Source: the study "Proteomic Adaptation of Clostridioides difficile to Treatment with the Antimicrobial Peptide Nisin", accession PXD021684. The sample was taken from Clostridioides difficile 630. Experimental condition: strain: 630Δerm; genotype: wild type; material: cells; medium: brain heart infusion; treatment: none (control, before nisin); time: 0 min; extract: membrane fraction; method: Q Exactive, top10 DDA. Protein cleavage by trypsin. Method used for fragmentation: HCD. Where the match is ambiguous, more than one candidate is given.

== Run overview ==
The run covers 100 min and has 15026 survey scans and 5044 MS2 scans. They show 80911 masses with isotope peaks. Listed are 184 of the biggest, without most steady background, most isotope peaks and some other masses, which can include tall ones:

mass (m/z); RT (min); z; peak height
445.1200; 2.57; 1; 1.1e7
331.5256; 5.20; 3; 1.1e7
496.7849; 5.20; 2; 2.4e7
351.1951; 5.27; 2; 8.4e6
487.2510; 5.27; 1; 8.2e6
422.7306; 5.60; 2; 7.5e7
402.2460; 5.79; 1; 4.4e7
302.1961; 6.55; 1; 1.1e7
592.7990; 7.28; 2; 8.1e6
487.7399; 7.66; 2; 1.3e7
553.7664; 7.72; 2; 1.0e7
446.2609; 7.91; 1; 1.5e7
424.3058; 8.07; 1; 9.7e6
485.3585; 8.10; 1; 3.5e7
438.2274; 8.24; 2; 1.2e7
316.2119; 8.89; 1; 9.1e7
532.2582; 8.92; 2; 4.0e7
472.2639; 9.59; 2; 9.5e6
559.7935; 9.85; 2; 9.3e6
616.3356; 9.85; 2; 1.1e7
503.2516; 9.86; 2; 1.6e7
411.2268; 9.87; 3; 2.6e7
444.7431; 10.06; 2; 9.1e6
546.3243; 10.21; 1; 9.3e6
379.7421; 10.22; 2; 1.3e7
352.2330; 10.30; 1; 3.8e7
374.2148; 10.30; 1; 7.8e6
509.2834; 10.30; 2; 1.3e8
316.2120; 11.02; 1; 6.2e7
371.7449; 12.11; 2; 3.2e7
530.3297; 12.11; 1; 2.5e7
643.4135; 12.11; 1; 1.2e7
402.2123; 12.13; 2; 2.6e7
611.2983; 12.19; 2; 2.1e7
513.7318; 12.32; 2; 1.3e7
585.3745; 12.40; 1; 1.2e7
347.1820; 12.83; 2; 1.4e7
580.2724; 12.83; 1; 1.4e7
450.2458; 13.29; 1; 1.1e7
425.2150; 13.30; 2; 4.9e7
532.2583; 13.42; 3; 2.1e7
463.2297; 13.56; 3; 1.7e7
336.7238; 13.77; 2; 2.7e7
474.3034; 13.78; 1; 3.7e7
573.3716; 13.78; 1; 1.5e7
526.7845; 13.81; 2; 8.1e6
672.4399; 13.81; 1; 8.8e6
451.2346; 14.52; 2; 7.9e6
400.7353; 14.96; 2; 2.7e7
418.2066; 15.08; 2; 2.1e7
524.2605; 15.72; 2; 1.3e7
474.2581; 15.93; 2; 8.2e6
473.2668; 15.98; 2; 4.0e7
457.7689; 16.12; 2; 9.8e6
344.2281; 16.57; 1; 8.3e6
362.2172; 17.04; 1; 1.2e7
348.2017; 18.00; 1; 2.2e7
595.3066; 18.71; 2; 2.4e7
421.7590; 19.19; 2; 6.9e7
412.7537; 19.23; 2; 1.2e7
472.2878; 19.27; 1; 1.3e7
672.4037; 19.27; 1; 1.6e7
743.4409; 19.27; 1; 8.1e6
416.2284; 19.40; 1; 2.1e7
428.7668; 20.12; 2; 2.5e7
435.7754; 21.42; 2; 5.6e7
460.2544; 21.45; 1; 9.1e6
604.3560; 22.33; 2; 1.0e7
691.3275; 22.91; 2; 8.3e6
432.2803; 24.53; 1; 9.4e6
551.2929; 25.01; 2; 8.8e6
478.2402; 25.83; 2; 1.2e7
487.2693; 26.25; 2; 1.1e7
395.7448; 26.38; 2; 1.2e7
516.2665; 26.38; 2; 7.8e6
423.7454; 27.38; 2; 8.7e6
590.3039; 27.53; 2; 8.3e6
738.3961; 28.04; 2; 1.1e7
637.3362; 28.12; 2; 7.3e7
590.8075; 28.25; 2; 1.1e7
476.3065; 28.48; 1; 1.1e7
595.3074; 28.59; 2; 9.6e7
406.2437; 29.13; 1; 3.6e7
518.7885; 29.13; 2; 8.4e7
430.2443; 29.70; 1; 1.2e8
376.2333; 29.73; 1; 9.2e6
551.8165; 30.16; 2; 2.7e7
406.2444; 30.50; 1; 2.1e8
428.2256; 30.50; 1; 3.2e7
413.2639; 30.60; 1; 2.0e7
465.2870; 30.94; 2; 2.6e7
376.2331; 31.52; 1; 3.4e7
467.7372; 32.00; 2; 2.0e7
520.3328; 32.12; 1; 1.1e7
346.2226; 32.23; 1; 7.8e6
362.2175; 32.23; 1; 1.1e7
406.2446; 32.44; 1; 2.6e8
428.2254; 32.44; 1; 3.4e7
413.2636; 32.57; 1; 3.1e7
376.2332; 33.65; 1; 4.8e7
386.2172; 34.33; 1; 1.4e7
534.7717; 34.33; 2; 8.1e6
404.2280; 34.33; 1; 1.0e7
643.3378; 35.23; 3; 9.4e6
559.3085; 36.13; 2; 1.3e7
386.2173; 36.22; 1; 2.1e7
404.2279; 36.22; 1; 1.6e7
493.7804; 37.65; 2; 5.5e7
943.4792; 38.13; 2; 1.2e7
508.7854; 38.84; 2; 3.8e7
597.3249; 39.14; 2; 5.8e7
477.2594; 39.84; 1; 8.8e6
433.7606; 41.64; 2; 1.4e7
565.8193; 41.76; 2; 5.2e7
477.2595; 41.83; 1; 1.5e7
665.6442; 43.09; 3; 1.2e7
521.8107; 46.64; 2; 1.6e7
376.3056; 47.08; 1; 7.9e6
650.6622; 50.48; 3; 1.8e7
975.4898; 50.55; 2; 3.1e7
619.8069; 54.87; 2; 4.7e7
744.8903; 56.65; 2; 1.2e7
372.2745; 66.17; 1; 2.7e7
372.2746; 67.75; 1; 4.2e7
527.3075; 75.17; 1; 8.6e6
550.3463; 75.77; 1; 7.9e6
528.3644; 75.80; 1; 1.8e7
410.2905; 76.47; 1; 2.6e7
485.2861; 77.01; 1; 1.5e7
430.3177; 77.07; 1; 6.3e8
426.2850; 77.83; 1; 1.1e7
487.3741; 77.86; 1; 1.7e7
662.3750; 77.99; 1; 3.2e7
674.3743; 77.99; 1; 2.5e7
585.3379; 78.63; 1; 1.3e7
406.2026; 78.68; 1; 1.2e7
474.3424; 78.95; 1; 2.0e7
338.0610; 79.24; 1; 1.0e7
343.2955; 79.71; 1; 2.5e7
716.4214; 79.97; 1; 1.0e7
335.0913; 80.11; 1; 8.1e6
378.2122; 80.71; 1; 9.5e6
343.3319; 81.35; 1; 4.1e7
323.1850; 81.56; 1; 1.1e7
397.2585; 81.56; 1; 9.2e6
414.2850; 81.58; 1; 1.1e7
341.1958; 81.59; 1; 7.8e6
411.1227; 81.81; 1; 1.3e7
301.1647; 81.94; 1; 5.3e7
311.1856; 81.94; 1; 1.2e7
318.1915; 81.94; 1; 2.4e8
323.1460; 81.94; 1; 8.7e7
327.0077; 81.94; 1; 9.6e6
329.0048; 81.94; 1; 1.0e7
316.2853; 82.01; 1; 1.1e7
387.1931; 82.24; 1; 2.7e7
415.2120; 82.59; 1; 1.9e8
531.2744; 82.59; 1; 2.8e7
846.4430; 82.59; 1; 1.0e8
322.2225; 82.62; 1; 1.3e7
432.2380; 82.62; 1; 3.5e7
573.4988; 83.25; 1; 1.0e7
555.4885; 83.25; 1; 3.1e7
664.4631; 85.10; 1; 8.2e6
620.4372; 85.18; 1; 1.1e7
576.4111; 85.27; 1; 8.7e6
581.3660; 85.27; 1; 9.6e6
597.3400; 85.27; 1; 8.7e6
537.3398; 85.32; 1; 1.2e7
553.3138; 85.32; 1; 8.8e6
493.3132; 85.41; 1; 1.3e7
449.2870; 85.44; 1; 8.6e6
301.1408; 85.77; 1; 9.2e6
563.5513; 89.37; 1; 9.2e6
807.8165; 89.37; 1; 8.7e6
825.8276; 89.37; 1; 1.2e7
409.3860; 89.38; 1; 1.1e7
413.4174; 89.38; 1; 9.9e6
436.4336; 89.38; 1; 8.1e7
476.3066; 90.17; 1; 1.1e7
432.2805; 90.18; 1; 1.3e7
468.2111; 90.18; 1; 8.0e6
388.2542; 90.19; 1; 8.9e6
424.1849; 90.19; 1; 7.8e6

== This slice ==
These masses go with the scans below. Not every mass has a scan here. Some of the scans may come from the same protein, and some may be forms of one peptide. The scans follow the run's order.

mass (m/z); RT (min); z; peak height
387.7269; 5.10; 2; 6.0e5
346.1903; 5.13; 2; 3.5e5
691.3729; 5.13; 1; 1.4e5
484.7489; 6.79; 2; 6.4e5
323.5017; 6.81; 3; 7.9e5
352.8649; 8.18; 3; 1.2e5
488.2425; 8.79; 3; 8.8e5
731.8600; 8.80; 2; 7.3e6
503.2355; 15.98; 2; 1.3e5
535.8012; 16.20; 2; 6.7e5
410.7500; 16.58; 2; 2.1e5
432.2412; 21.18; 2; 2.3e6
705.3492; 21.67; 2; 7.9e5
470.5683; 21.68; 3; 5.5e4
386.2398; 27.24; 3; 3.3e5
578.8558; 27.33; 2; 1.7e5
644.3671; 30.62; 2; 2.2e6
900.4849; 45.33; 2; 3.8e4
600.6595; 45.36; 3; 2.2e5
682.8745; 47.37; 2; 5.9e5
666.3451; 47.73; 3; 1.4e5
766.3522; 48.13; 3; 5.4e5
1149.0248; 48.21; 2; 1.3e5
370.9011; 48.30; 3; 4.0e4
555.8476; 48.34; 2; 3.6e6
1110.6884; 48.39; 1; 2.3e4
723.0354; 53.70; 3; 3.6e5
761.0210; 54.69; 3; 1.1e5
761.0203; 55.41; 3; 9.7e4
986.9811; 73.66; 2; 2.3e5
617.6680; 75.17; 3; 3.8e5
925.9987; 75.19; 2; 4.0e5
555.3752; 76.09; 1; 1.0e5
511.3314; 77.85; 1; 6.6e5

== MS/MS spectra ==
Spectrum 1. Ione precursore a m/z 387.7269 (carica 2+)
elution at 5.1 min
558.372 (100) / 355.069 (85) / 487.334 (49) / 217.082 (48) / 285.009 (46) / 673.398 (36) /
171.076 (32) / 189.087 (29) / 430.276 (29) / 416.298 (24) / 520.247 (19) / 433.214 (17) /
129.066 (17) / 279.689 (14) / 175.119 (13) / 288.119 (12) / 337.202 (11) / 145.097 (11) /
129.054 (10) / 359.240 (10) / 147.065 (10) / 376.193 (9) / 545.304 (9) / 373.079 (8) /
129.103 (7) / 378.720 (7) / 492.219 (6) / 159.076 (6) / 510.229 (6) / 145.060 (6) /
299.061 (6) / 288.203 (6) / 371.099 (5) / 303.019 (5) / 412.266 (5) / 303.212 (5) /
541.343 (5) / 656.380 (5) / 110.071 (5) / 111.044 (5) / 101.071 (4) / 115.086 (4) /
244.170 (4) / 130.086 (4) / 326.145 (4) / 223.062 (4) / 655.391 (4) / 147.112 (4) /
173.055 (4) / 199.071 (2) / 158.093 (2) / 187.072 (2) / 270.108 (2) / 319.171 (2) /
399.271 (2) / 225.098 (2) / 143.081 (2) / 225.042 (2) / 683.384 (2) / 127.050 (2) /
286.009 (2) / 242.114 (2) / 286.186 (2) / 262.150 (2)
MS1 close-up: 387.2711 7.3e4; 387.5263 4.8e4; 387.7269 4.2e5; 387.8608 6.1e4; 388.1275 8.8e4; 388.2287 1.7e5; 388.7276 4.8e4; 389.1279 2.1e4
Likeliest peptide: TDAALRK
ID confidence: 99%
Could also be: none
Protein: ABC-type transport system, multidrug-family ATP-binding/permease (CD630_22110, Q186A1)
Annotated peaks: 147.112: y1 | 303.212: y2 | 416.298: y3 | 487.334: y4 | 244.170: y4 2+ | 558.372: y5 | 279.689: y5 2+ | 673.398: y6 | 337.202: y6 2+ | 217.082: b2 | 288.119: b3 | 129.103: y1-H2O | 130.086: y1-NH3 | 286.186: y2-NH3 | 399.271: y3-NH3 | 541.343: y5-NH3 | 655.391: y6-H2O | 199.071: b2-H2O | 270.108: b3-H2O | 189.087: a2 | 378.720: precursor-H2O 2+ | 115.086: int(AA-CO) | 143.081: int(AA) | 159.076: int(DA-CO) | 187.072: int(DA) | 412.266: int(AALR)

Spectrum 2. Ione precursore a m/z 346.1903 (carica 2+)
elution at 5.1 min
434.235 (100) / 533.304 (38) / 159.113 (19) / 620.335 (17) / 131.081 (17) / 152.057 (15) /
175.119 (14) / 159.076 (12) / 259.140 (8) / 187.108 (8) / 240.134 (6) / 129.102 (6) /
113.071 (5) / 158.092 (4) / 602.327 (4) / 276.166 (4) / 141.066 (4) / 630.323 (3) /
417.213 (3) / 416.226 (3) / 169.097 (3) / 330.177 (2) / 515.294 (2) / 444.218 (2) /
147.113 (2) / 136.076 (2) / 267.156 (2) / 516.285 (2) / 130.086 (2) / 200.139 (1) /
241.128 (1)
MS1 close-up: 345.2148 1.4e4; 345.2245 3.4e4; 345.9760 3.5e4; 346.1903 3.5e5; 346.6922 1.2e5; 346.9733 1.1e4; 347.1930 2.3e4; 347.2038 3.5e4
Likeliest peptide: ASVSATR
ID confidence: 99%
Could also be: none
Protein: ABC-type transport system, multidrug-family ATP-binding/permease (CD630_22110, Q186A1)
Annotated peaks: 175.119: y1 | 276.166: y2 | 434.235: y4 | 533.304: y5 | 267.156: y5 2+ | 620.335: y6 | 159.076: b2 | 158.092: y1-NH3 | 259.140: y2-NH3 | 330.177: y3-NH3 | 416.226: y4-H2O | 417.213: y4-NH3 | 515.294: y5-H2O | 602.327: y6-H2O | 141.066: b2-H2O | 240.134: b3-H2O | 131.081: a2 | 159.113: int(SV-CO) | 169.097: int(SV-H2O) | 187.108: int(SV)

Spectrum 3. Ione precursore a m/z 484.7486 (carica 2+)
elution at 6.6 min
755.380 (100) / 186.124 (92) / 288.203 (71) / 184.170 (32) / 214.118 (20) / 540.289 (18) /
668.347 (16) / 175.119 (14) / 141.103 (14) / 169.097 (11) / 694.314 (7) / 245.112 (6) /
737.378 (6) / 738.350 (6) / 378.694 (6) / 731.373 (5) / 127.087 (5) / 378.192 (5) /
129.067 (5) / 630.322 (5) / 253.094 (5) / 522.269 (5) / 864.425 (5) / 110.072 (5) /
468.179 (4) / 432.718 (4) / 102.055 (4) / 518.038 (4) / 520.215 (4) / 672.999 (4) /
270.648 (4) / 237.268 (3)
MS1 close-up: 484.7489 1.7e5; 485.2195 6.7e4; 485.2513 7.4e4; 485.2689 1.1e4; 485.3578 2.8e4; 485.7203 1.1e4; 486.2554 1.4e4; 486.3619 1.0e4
Likeliest peptide: NVSQHDLR
ID confidence: 99%
Could also be: none
Protein: ABC-type transport system, multidrug-family ATP-binding/permease (CD630_22110, Q186A1)
Annotated peaks: 175.119: y1 | 288.203: y2 | 540.289: y4 | 270.648: y4 2+ | 668.347: y5 | 755.380: y6 | 378.192: y6 2+ | 214.118: b2 | 738.350: y6-NH3 | 186.124: a2 | 253.094: int(HD) | 110.072: H immonium

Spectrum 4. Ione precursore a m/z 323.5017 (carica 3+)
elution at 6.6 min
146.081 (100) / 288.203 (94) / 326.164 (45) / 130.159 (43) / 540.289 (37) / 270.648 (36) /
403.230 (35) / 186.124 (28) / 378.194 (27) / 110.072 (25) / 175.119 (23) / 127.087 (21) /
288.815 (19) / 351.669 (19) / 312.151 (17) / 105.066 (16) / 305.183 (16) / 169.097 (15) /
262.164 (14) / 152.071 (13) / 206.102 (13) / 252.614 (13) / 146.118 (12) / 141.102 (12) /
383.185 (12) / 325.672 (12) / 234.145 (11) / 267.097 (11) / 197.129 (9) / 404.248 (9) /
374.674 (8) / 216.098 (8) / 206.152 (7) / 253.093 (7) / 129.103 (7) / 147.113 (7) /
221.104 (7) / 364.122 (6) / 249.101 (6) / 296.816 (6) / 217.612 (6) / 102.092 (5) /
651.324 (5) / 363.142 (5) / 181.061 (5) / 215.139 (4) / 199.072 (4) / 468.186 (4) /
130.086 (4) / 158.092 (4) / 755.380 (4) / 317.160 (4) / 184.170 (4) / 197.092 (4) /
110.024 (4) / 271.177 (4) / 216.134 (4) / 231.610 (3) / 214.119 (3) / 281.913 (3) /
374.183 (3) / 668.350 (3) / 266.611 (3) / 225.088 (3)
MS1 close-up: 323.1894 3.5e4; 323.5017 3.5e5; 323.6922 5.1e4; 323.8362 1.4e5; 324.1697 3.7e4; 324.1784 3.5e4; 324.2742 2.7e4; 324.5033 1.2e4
Same neutral mass as scan 3, in a different charge state and at about the same time. The peaks in common include that scan's b2, y1, y2, y4, y4 2+, y5, y6 and y6 2+.
Likeliest peptide: NVSQHDLR
ID confidence: 99%
Could also be: none
Protein: ABC-type transport system, multidrug-family ATP-binding/permease (CD630_22110, Q186A1)
Annotated peaks: 175.119: y1 | 288.203: y2 | 403.230: y3 | 540.289: y4 | 270.648: y4 2+ | 668.350: y5 | 755.380: y6 | 378.194: y6 2+ | 214.119: b2 | 158.092: y1-NH3 | 271.177: y2-NH3 | 651.324: y5-NH3 | 325.672: y5-H2O 2+ | 326.164: y5-NH3 2+ | 197.092: b2-NH3 | 186.124: a2 | 216.098: int(SQ) | 253.093: int(HD) | 468.186: int(SQHD) | 110.072: H immonium

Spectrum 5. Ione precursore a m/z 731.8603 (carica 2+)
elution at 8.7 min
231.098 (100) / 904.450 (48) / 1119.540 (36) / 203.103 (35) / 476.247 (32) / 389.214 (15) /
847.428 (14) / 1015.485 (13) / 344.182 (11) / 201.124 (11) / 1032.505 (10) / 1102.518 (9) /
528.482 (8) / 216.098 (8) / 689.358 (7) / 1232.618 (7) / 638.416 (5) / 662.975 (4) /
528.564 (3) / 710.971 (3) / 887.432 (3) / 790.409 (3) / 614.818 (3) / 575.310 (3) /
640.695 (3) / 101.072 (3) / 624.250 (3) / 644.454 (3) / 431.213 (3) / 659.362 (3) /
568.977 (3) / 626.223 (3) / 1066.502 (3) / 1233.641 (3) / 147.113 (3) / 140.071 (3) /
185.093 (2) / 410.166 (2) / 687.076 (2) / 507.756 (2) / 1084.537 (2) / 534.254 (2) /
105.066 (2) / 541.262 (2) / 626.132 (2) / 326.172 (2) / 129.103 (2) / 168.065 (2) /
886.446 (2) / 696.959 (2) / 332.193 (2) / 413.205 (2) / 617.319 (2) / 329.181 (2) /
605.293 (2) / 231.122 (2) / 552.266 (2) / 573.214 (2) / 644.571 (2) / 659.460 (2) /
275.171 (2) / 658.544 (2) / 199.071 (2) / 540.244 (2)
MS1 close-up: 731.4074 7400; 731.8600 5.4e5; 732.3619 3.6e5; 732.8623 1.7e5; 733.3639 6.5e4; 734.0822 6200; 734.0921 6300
Likeliest peptide: TEISQGGTNVSGGQK
ID confidence: 99%
Could also be: none
Protein: ABC-type transport system, multidrug-family ATP-binding/permease (CD630_22110, Q186A1)
Annotated peaks: 147.113: y1 | 275.171: y2 | 332.193: y3 | 389.214: y4 | 476.247: y5 | 575.310: y6 | 689.358: y7 | 790.409: y8 | 847.428: y9 | 904.450: y10 | 1032.505: y11 | 1119.540: y12 | 1232.618: y13 | 231.098: b2 | 344.182: b3 | 431.213: b4 | 129.103: y1-H2O | 886.446: y10-H2O | 1015.485: y11-NH3 | 507.756: y11-H2O 2+ | 1102.518: y12-NH3 | 326.172: b3-H2O | 413.205: b4-H2O | 541.262: b5-H2O | 203.103: a2 | 201.124: int(IS) | 216.098: int(SQ) | 329.181: int(ISQ) | 101.072: Q immonium

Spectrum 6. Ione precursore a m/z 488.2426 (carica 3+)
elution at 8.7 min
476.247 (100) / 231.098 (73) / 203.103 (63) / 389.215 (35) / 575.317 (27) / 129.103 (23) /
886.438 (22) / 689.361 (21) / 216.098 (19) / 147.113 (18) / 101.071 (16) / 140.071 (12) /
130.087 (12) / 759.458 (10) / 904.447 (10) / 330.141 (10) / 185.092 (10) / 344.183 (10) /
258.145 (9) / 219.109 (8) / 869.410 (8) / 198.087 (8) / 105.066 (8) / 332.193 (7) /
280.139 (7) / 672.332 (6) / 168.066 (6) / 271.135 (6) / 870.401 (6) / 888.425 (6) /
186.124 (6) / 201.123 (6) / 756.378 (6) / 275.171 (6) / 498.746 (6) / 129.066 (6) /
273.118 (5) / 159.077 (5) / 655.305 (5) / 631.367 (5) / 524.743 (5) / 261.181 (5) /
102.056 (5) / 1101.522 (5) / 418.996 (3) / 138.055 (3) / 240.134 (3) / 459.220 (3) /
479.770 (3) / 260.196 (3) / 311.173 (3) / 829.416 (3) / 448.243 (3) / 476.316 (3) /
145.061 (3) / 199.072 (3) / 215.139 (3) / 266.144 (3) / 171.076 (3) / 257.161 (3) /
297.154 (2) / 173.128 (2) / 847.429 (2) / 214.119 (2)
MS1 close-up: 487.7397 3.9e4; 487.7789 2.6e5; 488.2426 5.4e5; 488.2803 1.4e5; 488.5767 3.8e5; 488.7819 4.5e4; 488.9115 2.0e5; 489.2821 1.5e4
The same neutral mass as scan 5, at another charge and at about the same time. The peaks in common include that scan's y2, y3, y4, y5, y6, y7, y9 and y10.
Likeliest peptide: TEISQGGTNVSGGQK
ID confidence: 99%
Could also be: none
Protein: ABC-type transport system, multidrug-family ATP-binding/permease (CD630_22110, Q186A1)
Annotated peaks: 147.113: y1 | 275.171: y2 | 332.193: y3 | 389.215: y4 | 476.247: y5 | 575.317: y6 | 689.361: y7 | 847.429: y9 | 904.447: y10 | 231.098: b2 | 344.183: b3 | 129.103: y1-H2O | 130.087: y1-NH3 | 257.161: y2-H2O | 258.145: y2-NH3 | 459.220: y5-NH3 | 672.332: y7-NH3 | 829.416: y9-H2O | 886.438: y10-H2O | 1101.522: y12-H2O | 655.305: b7-H2O | 870.401: b9-H2O | 203.103: a2 | 145.061: int(SG) | 159.077: int(GT) | 173.128: int(IS-CO) | 186.124: int(NV-CO) | 198.087: int(SQ-H2O) | 201.123: int(IS) | 214.119: int(NV) | 216.098: int(SQ) | 273.118: int(SQG) | 330.141: int(SQGG) | 101.071: Q immonium | 102.056: E immonium

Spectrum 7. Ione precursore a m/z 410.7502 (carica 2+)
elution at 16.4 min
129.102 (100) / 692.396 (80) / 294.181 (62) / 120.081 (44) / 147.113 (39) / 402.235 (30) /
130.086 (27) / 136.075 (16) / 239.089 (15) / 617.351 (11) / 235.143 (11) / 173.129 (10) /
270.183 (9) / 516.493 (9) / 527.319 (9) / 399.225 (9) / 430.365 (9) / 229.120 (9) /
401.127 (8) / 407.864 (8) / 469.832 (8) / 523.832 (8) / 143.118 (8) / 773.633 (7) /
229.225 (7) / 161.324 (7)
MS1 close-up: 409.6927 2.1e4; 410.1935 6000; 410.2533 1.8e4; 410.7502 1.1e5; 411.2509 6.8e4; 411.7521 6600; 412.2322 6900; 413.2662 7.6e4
Likeliest peptide: KGLVEFK
ID confidence: 90%
Could also be: none
Protein: ABC-type transport system, multidrug-family ATP-binding/permease (CD630_22110, Q186A1)
Annotated peaks: 147.113: y1 | 294.181: y2 | 692.396: y6 | 527.319: b5 | 129.102: y1-H2O | 130.086: y1-NH3 | 402.235: precursor-NH3 2+ | 229.120: int(VE) | 270.183: int(GLV) | 399.225: int(GLVE) | 120.081: F immonium

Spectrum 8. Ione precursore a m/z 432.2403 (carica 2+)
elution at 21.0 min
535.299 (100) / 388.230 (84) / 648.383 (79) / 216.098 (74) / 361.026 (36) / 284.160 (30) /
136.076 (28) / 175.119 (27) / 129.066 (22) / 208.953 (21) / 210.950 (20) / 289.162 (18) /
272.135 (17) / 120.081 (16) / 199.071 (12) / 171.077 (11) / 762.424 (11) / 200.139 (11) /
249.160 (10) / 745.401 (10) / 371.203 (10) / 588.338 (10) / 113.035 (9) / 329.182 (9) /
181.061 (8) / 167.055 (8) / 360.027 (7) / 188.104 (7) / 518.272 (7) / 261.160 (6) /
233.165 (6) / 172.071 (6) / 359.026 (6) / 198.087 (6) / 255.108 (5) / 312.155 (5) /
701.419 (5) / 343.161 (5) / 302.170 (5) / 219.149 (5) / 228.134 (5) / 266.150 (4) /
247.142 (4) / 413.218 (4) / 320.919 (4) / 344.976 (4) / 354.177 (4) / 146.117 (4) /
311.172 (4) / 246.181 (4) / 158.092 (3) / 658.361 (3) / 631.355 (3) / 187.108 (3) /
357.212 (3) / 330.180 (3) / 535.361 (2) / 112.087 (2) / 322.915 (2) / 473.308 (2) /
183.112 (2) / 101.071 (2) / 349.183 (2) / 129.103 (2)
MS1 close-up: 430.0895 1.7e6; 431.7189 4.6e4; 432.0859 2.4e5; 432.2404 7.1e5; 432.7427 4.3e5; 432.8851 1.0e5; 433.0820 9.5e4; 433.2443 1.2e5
Likeliest peptide: TNLFVNR
ID confidence: 99%
Could also be: none
Protein: ABC-type transport system, multidrug-family ATP-binding/permease (CD630_22110, Q186A1)
Annotated peaks: 175.119: y1 | 289.162: y2 | 388.230: y3 | 535.299: y4 | 648.383: y5 | 762.424: y6 | 216.098: b2 | 329.182: b3 | 158.092: y1-NH3 | 272.135: y2-NH3 | 371.203: y3-NH3 | 518.272: y4-NH3 | 631.355: y5-NH3 | 745.401: y6-NH3 | 198.087: b2-H2O | 199.071: b2-NH3 | 311.172: b3-H2O | 312.155: b3-NH3 | 188.104: a2 | 200.139: int(NL-CO) | 219.149: int(FV-CO) | 228.134: int(NL) | 233.165: int(LF-CO) | 247.142: int(FV) | 261.160: int(LF) | 112.087: R-NH3 immonium | 120.081: F immonium

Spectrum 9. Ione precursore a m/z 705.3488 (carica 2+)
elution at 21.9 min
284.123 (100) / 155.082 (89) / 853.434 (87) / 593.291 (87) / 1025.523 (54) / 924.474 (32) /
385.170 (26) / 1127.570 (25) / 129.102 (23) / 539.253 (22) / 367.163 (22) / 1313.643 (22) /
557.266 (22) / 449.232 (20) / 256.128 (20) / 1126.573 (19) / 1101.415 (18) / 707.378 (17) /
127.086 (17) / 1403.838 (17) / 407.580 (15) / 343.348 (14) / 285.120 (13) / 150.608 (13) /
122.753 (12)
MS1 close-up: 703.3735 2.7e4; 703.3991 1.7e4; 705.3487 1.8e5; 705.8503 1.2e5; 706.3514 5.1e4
Likeliest peptide: PGETTAFIGSTGSGK
ID confidence: 99%
Could also be: none
Protein: ABC-type transport system, multidrug-family ATP-binding/permease (CD630_22110, Q186A1)
Annotated peaks: 449.232: y5 | 593.291: y7 | 853.434: y9 | 924.474: y10 | 1025.523: y11 | 1126.573: y12 | 155.082: b2 | 284.123: b3 | 385.170: b4 | 129.102: y1-H2O | 367.163: b4-H2O | 539.253: b6-H2O | 127.086: a2 | 256.128: a3 | 1127.570: y12 isotope

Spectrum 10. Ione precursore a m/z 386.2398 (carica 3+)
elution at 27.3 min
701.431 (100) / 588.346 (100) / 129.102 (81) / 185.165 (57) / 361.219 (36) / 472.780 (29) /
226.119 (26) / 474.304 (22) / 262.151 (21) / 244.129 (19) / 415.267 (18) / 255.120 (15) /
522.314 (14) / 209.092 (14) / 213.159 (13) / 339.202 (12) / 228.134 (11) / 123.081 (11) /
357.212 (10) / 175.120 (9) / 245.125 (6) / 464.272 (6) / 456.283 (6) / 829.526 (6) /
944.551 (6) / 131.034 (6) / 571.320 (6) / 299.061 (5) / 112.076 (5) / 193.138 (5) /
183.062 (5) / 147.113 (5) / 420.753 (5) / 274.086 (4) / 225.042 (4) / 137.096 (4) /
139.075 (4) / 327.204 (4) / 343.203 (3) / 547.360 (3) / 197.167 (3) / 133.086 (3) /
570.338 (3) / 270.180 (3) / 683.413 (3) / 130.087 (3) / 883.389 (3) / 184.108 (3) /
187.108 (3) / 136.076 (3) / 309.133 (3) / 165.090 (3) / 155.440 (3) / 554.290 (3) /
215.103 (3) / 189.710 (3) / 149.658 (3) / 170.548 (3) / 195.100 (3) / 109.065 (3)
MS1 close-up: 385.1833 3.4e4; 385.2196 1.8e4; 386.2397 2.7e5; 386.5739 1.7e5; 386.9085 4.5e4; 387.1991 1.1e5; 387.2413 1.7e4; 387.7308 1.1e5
Likeliest peptide: LVDKLNLVSR
ID confidence: 99%
Could also be: none
Protein: ABC-type transport system, multidrug-family ATP-binding/permease (CD630_22110, Q186A1)
Annotated peaks: 175.120: y1 | 262.151: y2 | 361.219: y3 | 474.304: y4 | 588.346: y5 | 701.431: y6 | 829.526: y7 | 415.267: y7 2+ | 944.551: y8 | 472.780: y8 2+ | 522.314: y9 2+ | 213.159: b2 | 456.283: b4 | 683.413: b6 | 245.125: y2-NH3 | 570.338: y5-H2O | 571.320: y5-NH3 | 185.165: a2 | 187.108: int(VS) | 215.103: int(VD) | 228.134: int(LN) | 244.129: int(DK) | 327.204: int(NLV) | 357.212: int(DKL)

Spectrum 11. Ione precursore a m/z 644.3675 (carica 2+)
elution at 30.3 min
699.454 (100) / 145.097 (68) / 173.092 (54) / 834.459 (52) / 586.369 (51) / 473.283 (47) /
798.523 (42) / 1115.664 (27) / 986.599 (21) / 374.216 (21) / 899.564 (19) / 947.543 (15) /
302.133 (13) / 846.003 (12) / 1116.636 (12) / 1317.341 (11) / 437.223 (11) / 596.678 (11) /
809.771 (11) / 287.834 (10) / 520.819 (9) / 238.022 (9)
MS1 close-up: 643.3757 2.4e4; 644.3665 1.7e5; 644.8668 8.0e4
Likeliest peptide: TAESTVLIVAQR
ID confidence: 99%
Could also be: none
Protein: ABC-type transport system, multidrug-family ATP-binding/permease (CD630_22110, Q186A1)
Annotated peaks: 374.216: y3 | 473.283: y4 | 586.369: y5 | 699.454: y6 | 798.523: y7 | 899.564: y8 | 986.599: y9 | 173.092: b2 | 302.133: b3 | 145.097: a2

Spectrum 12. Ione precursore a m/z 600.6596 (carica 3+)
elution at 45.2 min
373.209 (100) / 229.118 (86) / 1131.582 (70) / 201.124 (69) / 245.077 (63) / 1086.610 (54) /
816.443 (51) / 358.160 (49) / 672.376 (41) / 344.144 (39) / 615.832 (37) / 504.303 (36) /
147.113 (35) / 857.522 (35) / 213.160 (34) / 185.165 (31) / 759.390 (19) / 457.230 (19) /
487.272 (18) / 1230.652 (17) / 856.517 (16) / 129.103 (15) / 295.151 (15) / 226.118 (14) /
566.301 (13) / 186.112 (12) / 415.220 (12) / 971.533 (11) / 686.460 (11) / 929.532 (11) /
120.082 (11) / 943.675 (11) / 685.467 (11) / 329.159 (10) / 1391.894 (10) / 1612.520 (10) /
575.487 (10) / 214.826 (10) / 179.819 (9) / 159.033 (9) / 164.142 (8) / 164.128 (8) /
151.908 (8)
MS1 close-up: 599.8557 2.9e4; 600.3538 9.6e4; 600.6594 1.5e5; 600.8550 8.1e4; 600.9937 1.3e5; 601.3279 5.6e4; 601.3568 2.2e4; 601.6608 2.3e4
Likeliest peptide: IDEVLVSDISIKDPEK
ID confidence: 99%
Could also be: none
Protein: ABC-type transport system, multidrug-family ATP-binding/permease (CD630_22110, Q186A1)
Annotated peaks: 147.113: y1 | 373.209: y3 | 816.443: y7 | 929.532: y8 | 1131.582: y10 | 566.301: y10 2+ | 1230.652: y11 | 615.832: y11 2+ | 672.376: y12 2+ | 229.118: b2 | 358.160: b3 | 457.230: b4 | 129.103: y1-H2O | 201.124: a2 | 185.165: int(VL-CO) | 213.160: int(VL) | 245.077: int(DE) | 344.144: int(DEV) | 415.220: int(LVSD)

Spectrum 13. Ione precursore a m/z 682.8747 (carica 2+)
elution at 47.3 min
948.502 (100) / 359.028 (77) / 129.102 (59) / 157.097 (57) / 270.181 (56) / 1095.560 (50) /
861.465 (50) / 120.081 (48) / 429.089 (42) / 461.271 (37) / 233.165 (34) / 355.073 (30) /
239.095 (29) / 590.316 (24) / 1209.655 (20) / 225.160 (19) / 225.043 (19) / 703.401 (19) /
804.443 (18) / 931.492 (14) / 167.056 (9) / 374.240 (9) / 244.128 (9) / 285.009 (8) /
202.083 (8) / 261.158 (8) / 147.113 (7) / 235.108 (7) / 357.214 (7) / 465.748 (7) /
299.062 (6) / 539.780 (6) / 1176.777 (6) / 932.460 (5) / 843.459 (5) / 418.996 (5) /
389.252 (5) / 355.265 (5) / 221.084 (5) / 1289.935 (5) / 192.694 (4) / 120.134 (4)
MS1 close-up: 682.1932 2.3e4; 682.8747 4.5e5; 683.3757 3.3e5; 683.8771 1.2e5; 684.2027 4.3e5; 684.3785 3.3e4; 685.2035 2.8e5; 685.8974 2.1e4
Likeliest peptide: GVLFSGTIESNLK
ID confidence: 99%
Could also be: none
Protein: ABC-type transport system, multidrug-family ATP-binding/permease (CD630_22110, Q186A1)
Annotated peaks: 147.113: y1 | 374.240: y3 | 461.271: y4 | 590.316: y5 | 703.401: y6 | 804.443: y7 | 861.465: y8 | 948.502: y9 | 1095.560: y10 | 157.097: b2 | 270.181: b3 | 357.214: y3-NH3 | 843.459: y8-H2O | 931.492: y9-NH3 | 465.748: y9-H2O 2+ | 539.780: y10-NH3 2+ | 129.102: a2 | 202.083: int(SN) | 233.165: int(LF-CO) | 235.108: int(FS) | 261.158: int(LF) | 120.081: F immonium

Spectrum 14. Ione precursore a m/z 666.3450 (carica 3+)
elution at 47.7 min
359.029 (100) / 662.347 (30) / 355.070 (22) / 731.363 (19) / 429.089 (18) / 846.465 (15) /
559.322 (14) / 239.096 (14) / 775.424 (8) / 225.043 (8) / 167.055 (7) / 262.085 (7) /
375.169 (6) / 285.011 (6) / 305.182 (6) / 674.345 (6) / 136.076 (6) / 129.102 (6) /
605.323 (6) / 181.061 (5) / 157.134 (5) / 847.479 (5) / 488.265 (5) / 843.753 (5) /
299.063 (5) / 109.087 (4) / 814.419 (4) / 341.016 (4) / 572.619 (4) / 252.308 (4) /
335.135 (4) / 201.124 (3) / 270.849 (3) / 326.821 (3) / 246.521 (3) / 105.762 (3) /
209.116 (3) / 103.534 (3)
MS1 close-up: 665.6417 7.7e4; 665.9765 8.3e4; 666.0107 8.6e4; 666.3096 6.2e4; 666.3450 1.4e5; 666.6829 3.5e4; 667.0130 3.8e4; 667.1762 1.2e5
Likeliest peptide: no confident match

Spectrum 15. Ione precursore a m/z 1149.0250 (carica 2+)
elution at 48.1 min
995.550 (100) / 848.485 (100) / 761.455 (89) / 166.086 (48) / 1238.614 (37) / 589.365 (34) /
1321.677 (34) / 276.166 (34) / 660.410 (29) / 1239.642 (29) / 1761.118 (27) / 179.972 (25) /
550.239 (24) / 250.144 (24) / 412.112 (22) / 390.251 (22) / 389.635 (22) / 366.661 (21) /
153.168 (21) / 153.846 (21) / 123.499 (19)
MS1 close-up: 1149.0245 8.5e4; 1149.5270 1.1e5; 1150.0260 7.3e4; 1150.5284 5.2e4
Likeliest peptide: VM(ox)SFSNTEM(ox)NEFSTASLITR
ID confidence: 90%
Could also be: none
Protein: ABC-type transport system, multidrug-family ATP-binding/permease (CD630_22110, Q186A1)
Annotated peaks: 276.166: y2 | 589.365: y5 | 660.410: y6 | 761.455: y7 | 848.485: y8 | 995.550: y9 | 1238.614: y11 | 1321.677: y12-CH4SO | 550.239: b5-H2O

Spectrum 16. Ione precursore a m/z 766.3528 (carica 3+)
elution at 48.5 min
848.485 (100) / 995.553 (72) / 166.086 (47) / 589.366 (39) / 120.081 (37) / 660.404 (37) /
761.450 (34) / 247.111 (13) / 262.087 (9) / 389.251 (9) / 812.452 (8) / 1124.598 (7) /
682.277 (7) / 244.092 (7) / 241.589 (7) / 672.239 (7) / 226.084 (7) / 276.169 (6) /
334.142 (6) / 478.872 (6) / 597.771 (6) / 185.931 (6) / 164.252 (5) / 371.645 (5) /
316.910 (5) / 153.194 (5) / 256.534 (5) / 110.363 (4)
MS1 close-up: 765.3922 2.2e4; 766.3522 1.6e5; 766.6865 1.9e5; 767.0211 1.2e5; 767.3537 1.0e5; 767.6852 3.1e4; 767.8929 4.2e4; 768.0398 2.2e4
The same neutral mass as scan 15, at another charge and at about the same time. Recurring here: scan 15's y2, y5, y6, y7, y8 and y9.
Likeliest peptide: VM(ox)SFSNTEM(ox)NEFSTASLITR
ID confidence: 99%
Could also be: none
Protein: ABC-type transport system, multidrug-family ATP-binding/permease (CD630_22110, Q186A1)
Annotated peaks: 276.169: y2 | 389.251: y3 | 589.366: y5 | 660.404: y6 | 761.450: y7 | 848.485: y8 | 995.553: y9 | 1124.598: y10 | 247.111: b2 | 334.142: b3 | 226.084: int(NE-H2O) | 244.092: int(NE) | 262.087: int(M(ox)N) | 120.081: F immonium

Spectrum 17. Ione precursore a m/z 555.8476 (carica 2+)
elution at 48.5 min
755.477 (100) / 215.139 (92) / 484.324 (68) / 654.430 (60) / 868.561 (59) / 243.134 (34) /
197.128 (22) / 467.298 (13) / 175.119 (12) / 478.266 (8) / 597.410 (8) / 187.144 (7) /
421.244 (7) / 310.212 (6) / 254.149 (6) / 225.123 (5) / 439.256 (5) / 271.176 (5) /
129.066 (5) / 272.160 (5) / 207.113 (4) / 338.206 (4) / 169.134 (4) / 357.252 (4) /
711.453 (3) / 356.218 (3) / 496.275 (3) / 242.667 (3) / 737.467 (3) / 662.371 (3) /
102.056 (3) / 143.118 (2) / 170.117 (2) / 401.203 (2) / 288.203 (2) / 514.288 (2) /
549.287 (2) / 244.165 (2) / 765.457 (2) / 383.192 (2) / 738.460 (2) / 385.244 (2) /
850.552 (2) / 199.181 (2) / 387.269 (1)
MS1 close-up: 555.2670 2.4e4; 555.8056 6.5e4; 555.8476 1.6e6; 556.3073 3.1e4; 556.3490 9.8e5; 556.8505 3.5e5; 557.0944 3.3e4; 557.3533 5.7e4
Likeliest peptide: EIITGIPVIR
ID confidence: 99%
Could also be: none
Protein: ABC-type transport system, multidrug-family ATP-binding/permease (CD630_22110, Q186A1)
Annotated peaks: 175.119: y1 | 288.203: y2 | 387.269: y3 | 484.324: y4 | 597.410: y5 | 654.430: y6 | 755.477: y7 | 868.561: y8 | 243.134: b2 | 356.218: b3 | 514.288: b5 | 271.176: y2-NH3 | 467.298: y4-NH3 | 737.467: y7-H2O | 850.552: y8-H2O | 225.123: b2-H2O | 338.206: b3-H2O | 439.256: b4-H2O | 496.275: b5-H2O | 102.056: a1 | 215.139: a2 | 169.134: int(PV-CO) | 197.128: int(PV) | 254.149: int(ITG-H2O) | 272.160: int(ITG) | 310.212: int(IPV) | 385.244: int(IITG)

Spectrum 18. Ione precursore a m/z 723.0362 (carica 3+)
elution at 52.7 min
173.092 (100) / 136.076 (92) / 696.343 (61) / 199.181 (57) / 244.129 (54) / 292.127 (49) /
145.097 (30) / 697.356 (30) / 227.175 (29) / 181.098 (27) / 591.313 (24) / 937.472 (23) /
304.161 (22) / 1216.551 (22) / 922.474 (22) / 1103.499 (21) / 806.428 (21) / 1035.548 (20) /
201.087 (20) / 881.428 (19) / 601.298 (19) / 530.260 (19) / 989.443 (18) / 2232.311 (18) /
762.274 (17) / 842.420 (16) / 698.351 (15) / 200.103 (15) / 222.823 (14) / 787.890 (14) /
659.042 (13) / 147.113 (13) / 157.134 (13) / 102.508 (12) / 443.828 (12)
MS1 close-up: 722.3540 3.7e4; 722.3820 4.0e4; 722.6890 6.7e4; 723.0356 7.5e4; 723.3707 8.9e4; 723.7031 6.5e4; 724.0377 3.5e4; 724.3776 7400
Likeliest peptide: TAAEIAQATEFIDSKPEAFK
ID confidence: 90%
Could also be: none
Protein: ABC-type transport system, multidrug-family ATP-binding/permease (CD630_22110, Q186A1)
Annotated peaks: 147.113: y1 | 591.313: y5 | 173.092: b2 | 244.129: b3 | 697.356: y12-H2O 2+ | 145.097: a2

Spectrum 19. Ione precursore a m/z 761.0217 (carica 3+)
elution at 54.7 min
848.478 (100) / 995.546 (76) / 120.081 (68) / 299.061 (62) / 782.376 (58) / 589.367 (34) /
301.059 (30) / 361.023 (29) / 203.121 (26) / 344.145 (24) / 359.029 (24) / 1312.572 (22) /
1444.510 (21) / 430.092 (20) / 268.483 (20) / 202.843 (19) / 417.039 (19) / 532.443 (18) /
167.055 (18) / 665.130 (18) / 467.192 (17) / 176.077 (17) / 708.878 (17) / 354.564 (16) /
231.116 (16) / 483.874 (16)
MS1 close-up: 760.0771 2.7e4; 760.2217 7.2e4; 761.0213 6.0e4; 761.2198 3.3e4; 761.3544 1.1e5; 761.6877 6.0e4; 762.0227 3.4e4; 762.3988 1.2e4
Relative to scan 15, this peptide measures about 15.99 Da lighter. Shared peaks include that scan's y5, y8 and y9.
Likeliest peptide: VMSFSNTEM(ox)NEFSTASLITR
ID confidence: 55%
Could also be: none
Protein: ABC-type transport system, multidrug-family ATP-binding/permease (CD630_22110, Q186A1), if the peptide is right
Annotated peaks: 589.367: y5 | 848.478: y8 | 995.546: y9 | 231.116: b2 | 203.121: a2 | 120.081: F immonium

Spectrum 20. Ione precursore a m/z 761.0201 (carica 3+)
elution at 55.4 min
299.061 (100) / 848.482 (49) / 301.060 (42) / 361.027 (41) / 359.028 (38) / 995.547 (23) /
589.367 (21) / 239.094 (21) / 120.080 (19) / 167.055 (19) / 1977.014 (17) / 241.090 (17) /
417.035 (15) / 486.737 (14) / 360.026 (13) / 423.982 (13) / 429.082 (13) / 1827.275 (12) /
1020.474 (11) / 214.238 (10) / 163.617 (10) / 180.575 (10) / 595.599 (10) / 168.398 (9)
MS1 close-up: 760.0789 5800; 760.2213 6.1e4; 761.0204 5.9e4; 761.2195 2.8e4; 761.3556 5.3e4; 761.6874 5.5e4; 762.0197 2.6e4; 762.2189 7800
Likeliest peptide: VMSFSNTEM(ox)NEFSTASLITR
ID confidence: 30%
Could also be: VM(ox)SFSNTEMNEFSTASLITR 30%
The site of the modification is ambiguous.
Protein: ABC-type transport system, multidrug-family ATP-binding/permease (CD630_22110, Q186A1), if the peptide is right
Annotated peaks (top candidate): 589.367: y5 | 848.482: y8 | 995.547: y9 | 120.080: F immonium

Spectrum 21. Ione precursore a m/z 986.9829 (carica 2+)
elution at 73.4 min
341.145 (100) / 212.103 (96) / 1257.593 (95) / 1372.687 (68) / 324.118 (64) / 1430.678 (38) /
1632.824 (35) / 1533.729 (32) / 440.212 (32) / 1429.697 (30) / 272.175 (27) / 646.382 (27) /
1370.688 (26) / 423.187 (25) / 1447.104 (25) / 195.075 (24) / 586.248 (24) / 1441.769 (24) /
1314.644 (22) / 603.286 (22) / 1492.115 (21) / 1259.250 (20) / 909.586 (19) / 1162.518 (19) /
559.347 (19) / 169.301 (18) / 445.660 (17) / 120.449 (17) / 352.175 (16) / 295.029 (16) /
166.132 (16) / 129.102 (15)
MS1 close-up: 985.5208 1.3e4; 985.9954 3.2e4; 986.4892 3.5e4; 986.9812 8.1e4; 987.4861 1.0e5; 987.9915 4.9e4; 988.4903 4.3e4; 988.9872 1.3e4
Likeliest peptide: NPEVYIFDDSFSALDLK
ID confidence: 90%
Could also be: none
Protein: ABC-type transport system, multidrug-family ATP-binding/permease (CD630_22110, Q186A1)
Annotated peaks: 559.347: y5 | 646.382: y6 | 1257.593: y11 | 1370.688: y12 | 1533.729: y13 | 1632.824: y14 | 212.103: b2 | 341.145: b3 | 440.212: b4 | 603.286: b5 | 129.102: y1-H2O | 195.075: b2-NH3 | 324.118: b3-NH3 | 423.187: b4-NH3 | 586.248: b5-NH3 | 1162.518: b10-H2O

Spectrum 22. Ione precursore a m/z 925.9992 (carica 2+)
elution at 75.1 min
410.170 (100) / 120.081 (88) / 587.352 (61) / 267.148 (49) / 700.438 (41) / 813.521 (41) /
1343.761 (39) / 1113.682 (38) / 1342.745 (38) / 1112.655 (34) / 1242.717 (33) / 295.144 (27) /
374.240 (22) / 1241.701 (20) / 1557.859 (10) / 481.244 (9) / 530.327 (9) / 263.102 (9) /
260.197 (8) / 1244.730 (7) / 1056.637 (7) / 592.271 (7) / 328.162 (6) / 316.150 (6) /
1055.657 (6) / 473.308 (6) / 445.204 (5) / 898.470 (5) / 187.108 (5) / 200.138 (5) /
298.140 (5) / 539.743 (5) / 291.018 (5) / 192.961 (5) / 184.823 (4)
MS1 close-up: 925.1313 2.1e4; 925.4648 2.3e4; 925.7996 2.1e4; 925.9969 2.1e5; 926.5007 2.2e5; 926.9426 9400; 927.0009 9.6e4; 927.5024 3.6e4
Likeliest peptide: FFDVTEGEILLGGVNIK
ID confidence: 99%
Could also be: none
Protein: ABC-type transport system, multidrug-family ATP-binding/permease (CD630_22110, Q186A1)
Annotated peaks: 260.197: y2 | 374.240: y3 | 473.308: y4 | 530.327: y5 | 587.352: y6 | 700.438: y7 | 813.521: y8 | 1055.657: y10 | 1112.655: y11 | 1241.701: y12 | 1342.745: y13 | 295.144: b2 | 410.170: b3 | 592.271: b5-H2O | 267.148: a2 | 263.102: int(FD) | 298.140: int(DVT-H2O) | 316.150: int(DVT) | 328.162: int(GGVN) | 120.081: F immonium

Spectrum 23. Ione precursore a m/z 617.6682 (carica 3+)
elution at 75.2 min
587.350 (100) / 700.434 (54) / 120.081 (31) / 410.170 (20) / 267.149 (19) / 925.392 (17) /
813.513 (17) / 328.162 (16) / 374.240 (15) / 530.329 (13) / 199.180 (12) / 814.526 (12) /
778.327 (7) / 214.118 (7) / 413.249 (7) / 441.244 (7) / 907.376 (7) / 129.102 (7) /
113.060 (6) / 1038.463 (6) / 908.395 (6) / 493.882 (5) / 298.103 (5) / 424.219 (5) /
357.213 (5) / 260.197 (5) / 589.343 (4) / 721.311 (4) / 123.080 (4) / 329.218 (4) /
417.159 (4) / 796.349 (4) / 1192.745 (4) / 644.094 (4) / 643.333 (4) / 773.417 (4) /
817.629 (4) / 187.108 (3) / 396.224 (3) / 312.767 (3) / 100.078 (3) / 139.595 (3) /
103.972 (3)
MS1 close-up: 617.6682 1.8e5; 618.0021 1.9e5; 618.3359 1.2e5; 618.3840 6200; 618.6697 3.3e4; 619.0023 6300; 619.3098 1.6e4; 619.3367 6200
Same neutral mass as scan 22, in a different charge state and at about the same time. The peaks in common include scan 22's b3, y2, y3, y5, y6, y7 and y8.
Likeliest peptide: FFDVTEGEILLGGVNIK
ID confidence: 99%
Could also be: none
Protein: ABC-type transport system, multidrug-family ATP-binding/permease (CD630_22110, Q186A1)
Annotated peaks: 260.197: y2 | 374.240: y3 | 530.329: y5 | 587.350: y6 | 700.434: y7 | 813.513: y8 | 410.170: b3 | 796.349: b7 | 925.392: b8 | 129.102: y1-H2O | 357.213: y3-NH3 | 907.376: b8-H2O | 267.149: a2 | 214.118: int(VN) | 328.162: int(GGVN) | 417.159: int(TEGE) | 120.081: F immonium

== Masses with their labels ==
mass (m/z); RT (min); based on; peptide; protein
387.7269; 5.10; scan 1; TDAALRK; ABC-type transport system, multidrug-family ATP-binding/permease (Q186A1)
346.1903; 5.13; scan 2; ASVSATR; ABC-type transport system, multidrug-family ATP-binding/permease (Q186A1)
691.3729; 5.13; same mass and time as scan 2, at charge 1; ASVSATR; ABC-type transport system, multidrug-family ATP-binding/permease (Q186A1)
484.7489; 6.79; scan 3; NVSQHDLR; ABC-type transport system, multidrug-family ATP-binding/permease (Q186A1)
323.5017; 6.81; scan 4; NVSQHDLR; ABC-type transport system, multidrug-family ATP-binding/permease (Q186A1)
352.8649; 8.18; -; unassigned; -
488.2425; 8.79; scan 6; TEISQGGTNVSGGQK; ABC-type transport system, multidrug-family ATP-binding/permease (Q186A1)
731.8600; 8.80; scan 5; TEISQGGTNVSGGQK; ABC-type transport system, multidrug-family ATP-binding/permease (Q186A1)
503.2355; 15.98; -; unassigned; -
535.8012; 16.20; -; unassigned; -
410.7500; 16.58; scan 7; KGLVEFK; ABC-type transport system, multidrug-family ATP-binding/permease (Q186A1)
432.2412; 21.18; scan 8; TNLFVNR; ABC-type transport system, multidrug-family ATP-binding/permease (Q186A1)
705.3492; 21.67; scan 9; PGETTAFIGSTGSGK; ABC-type transport system, multidrug-family ATP-binding/permease (Q186A1)
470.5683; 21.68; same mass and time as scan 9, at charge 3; PGETTAFIGSTGSGK; ABC-type transport system, multidrug-family ATP-binding/permease (Q186A1)
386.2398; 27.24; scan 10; LVDKLNLVSR; ABC-type transport system, multidrug-family ATP-binding/permease (Q186A1)
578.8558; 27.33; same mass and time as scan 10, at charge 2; LVDKLNLVSR; ABC-type transport system, multidrug-family ATP-binding/permease (Q186A1)
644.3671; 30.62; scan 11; TAESTVLIVAQR; ABC-type transport system, multidrug-family ATP-binding/permease (Q186A1)
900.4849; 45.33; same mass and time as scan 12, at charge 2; IDEVLVSDISIKDPEK; ABC-type transport system, multidrug-family ATP-binding/permease (Q186A1)
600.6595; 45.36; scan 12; IDEVLVSDISIKDPEK; ABC-type transport system, multidrug-family ATP-binding/permease (Q186A1)
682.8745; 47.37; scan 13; GVLFSGTIESNLK; ABC-type transport system, multidrug-family ATP-binding/permease (Q186A1)
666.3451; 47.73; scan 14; unassigned; -
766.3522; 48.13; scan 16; VM(ox)SFSNTEM(ox)NEFSTASLITR; ABC-type transport system, multidrug-family ATP-binding/permease (Q186A1)
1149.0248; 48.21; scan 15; VM(ox)SFSNTEM(ox)NEFSTASLITR; ABC-type transport system, multidrug-family ATP-binding/permease (Q186A1)
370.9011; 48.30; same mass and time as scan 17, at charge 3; EIITGIPVIR; ABC-type transport system, multidrug-family ATP-binding/permease (Q186A1)
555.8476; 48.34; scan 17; EIITGIPVIR; ABC-type transport system, multidrug-family ATP-binding/permease (Q186A1)
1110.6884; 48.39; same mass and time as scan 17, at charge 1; EIITGIPVIR; ABC-type transport system, multidrug-family ATP-binding/permease (Q186A1)
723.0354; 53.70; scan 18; TAAEIAQATEFIDSKPEAFK; ABC-type transport system, multidrug-family ATP-binding/permease (Q186A1)
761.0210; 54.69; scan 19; VMSFSNTEM(ox)NEFSTASLITR (uncertain); ABC-type transport system, multidrug-family ATP-binding/permease (Q186A1), if the peptide is right
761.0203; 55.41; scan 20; VMSFSNTEM(ox)NEFSTASLITR (only a guess); ABC-type transport system, multidrug-family ATP-binding/permease (Q186A1), if the peptide is right
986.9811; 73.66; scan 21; NPEVYIFDDSFSALDLK; ABC-type transport system, multidrug-family ATP-binding/permease (Q186A1)
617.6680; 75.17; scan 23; FFDVTEGEILLGGVNIK; ABC-type transport system, multidrug-family ATP-binding/permease (Q186A1)
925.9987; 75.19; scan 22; FFDVTEGEILLGGVNIK; ABC-type transport system, multidrug-family ATP-binding/permease (Q186A1)
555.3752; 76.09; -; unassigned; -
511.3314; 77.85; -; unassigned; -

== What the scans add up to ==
- Scans 1, 2, 3, 4, 5, 6, 7, 8, 9, 10, 11, 12, 13, 15, 16, 17, 18, 21, 22 and 23: 16 peptides of ABC-type transport system, multidrug-family ATP-binding/permease (CD630_22110, Q186A1). These scans cover residues 264-283, 355-374, 396-402, 467-489, 500-506, 529-543, 553-577, 587-599, 612-646, 658-681 and 687-698 of its 748 residues. Scans 19 and 20 may belong here too.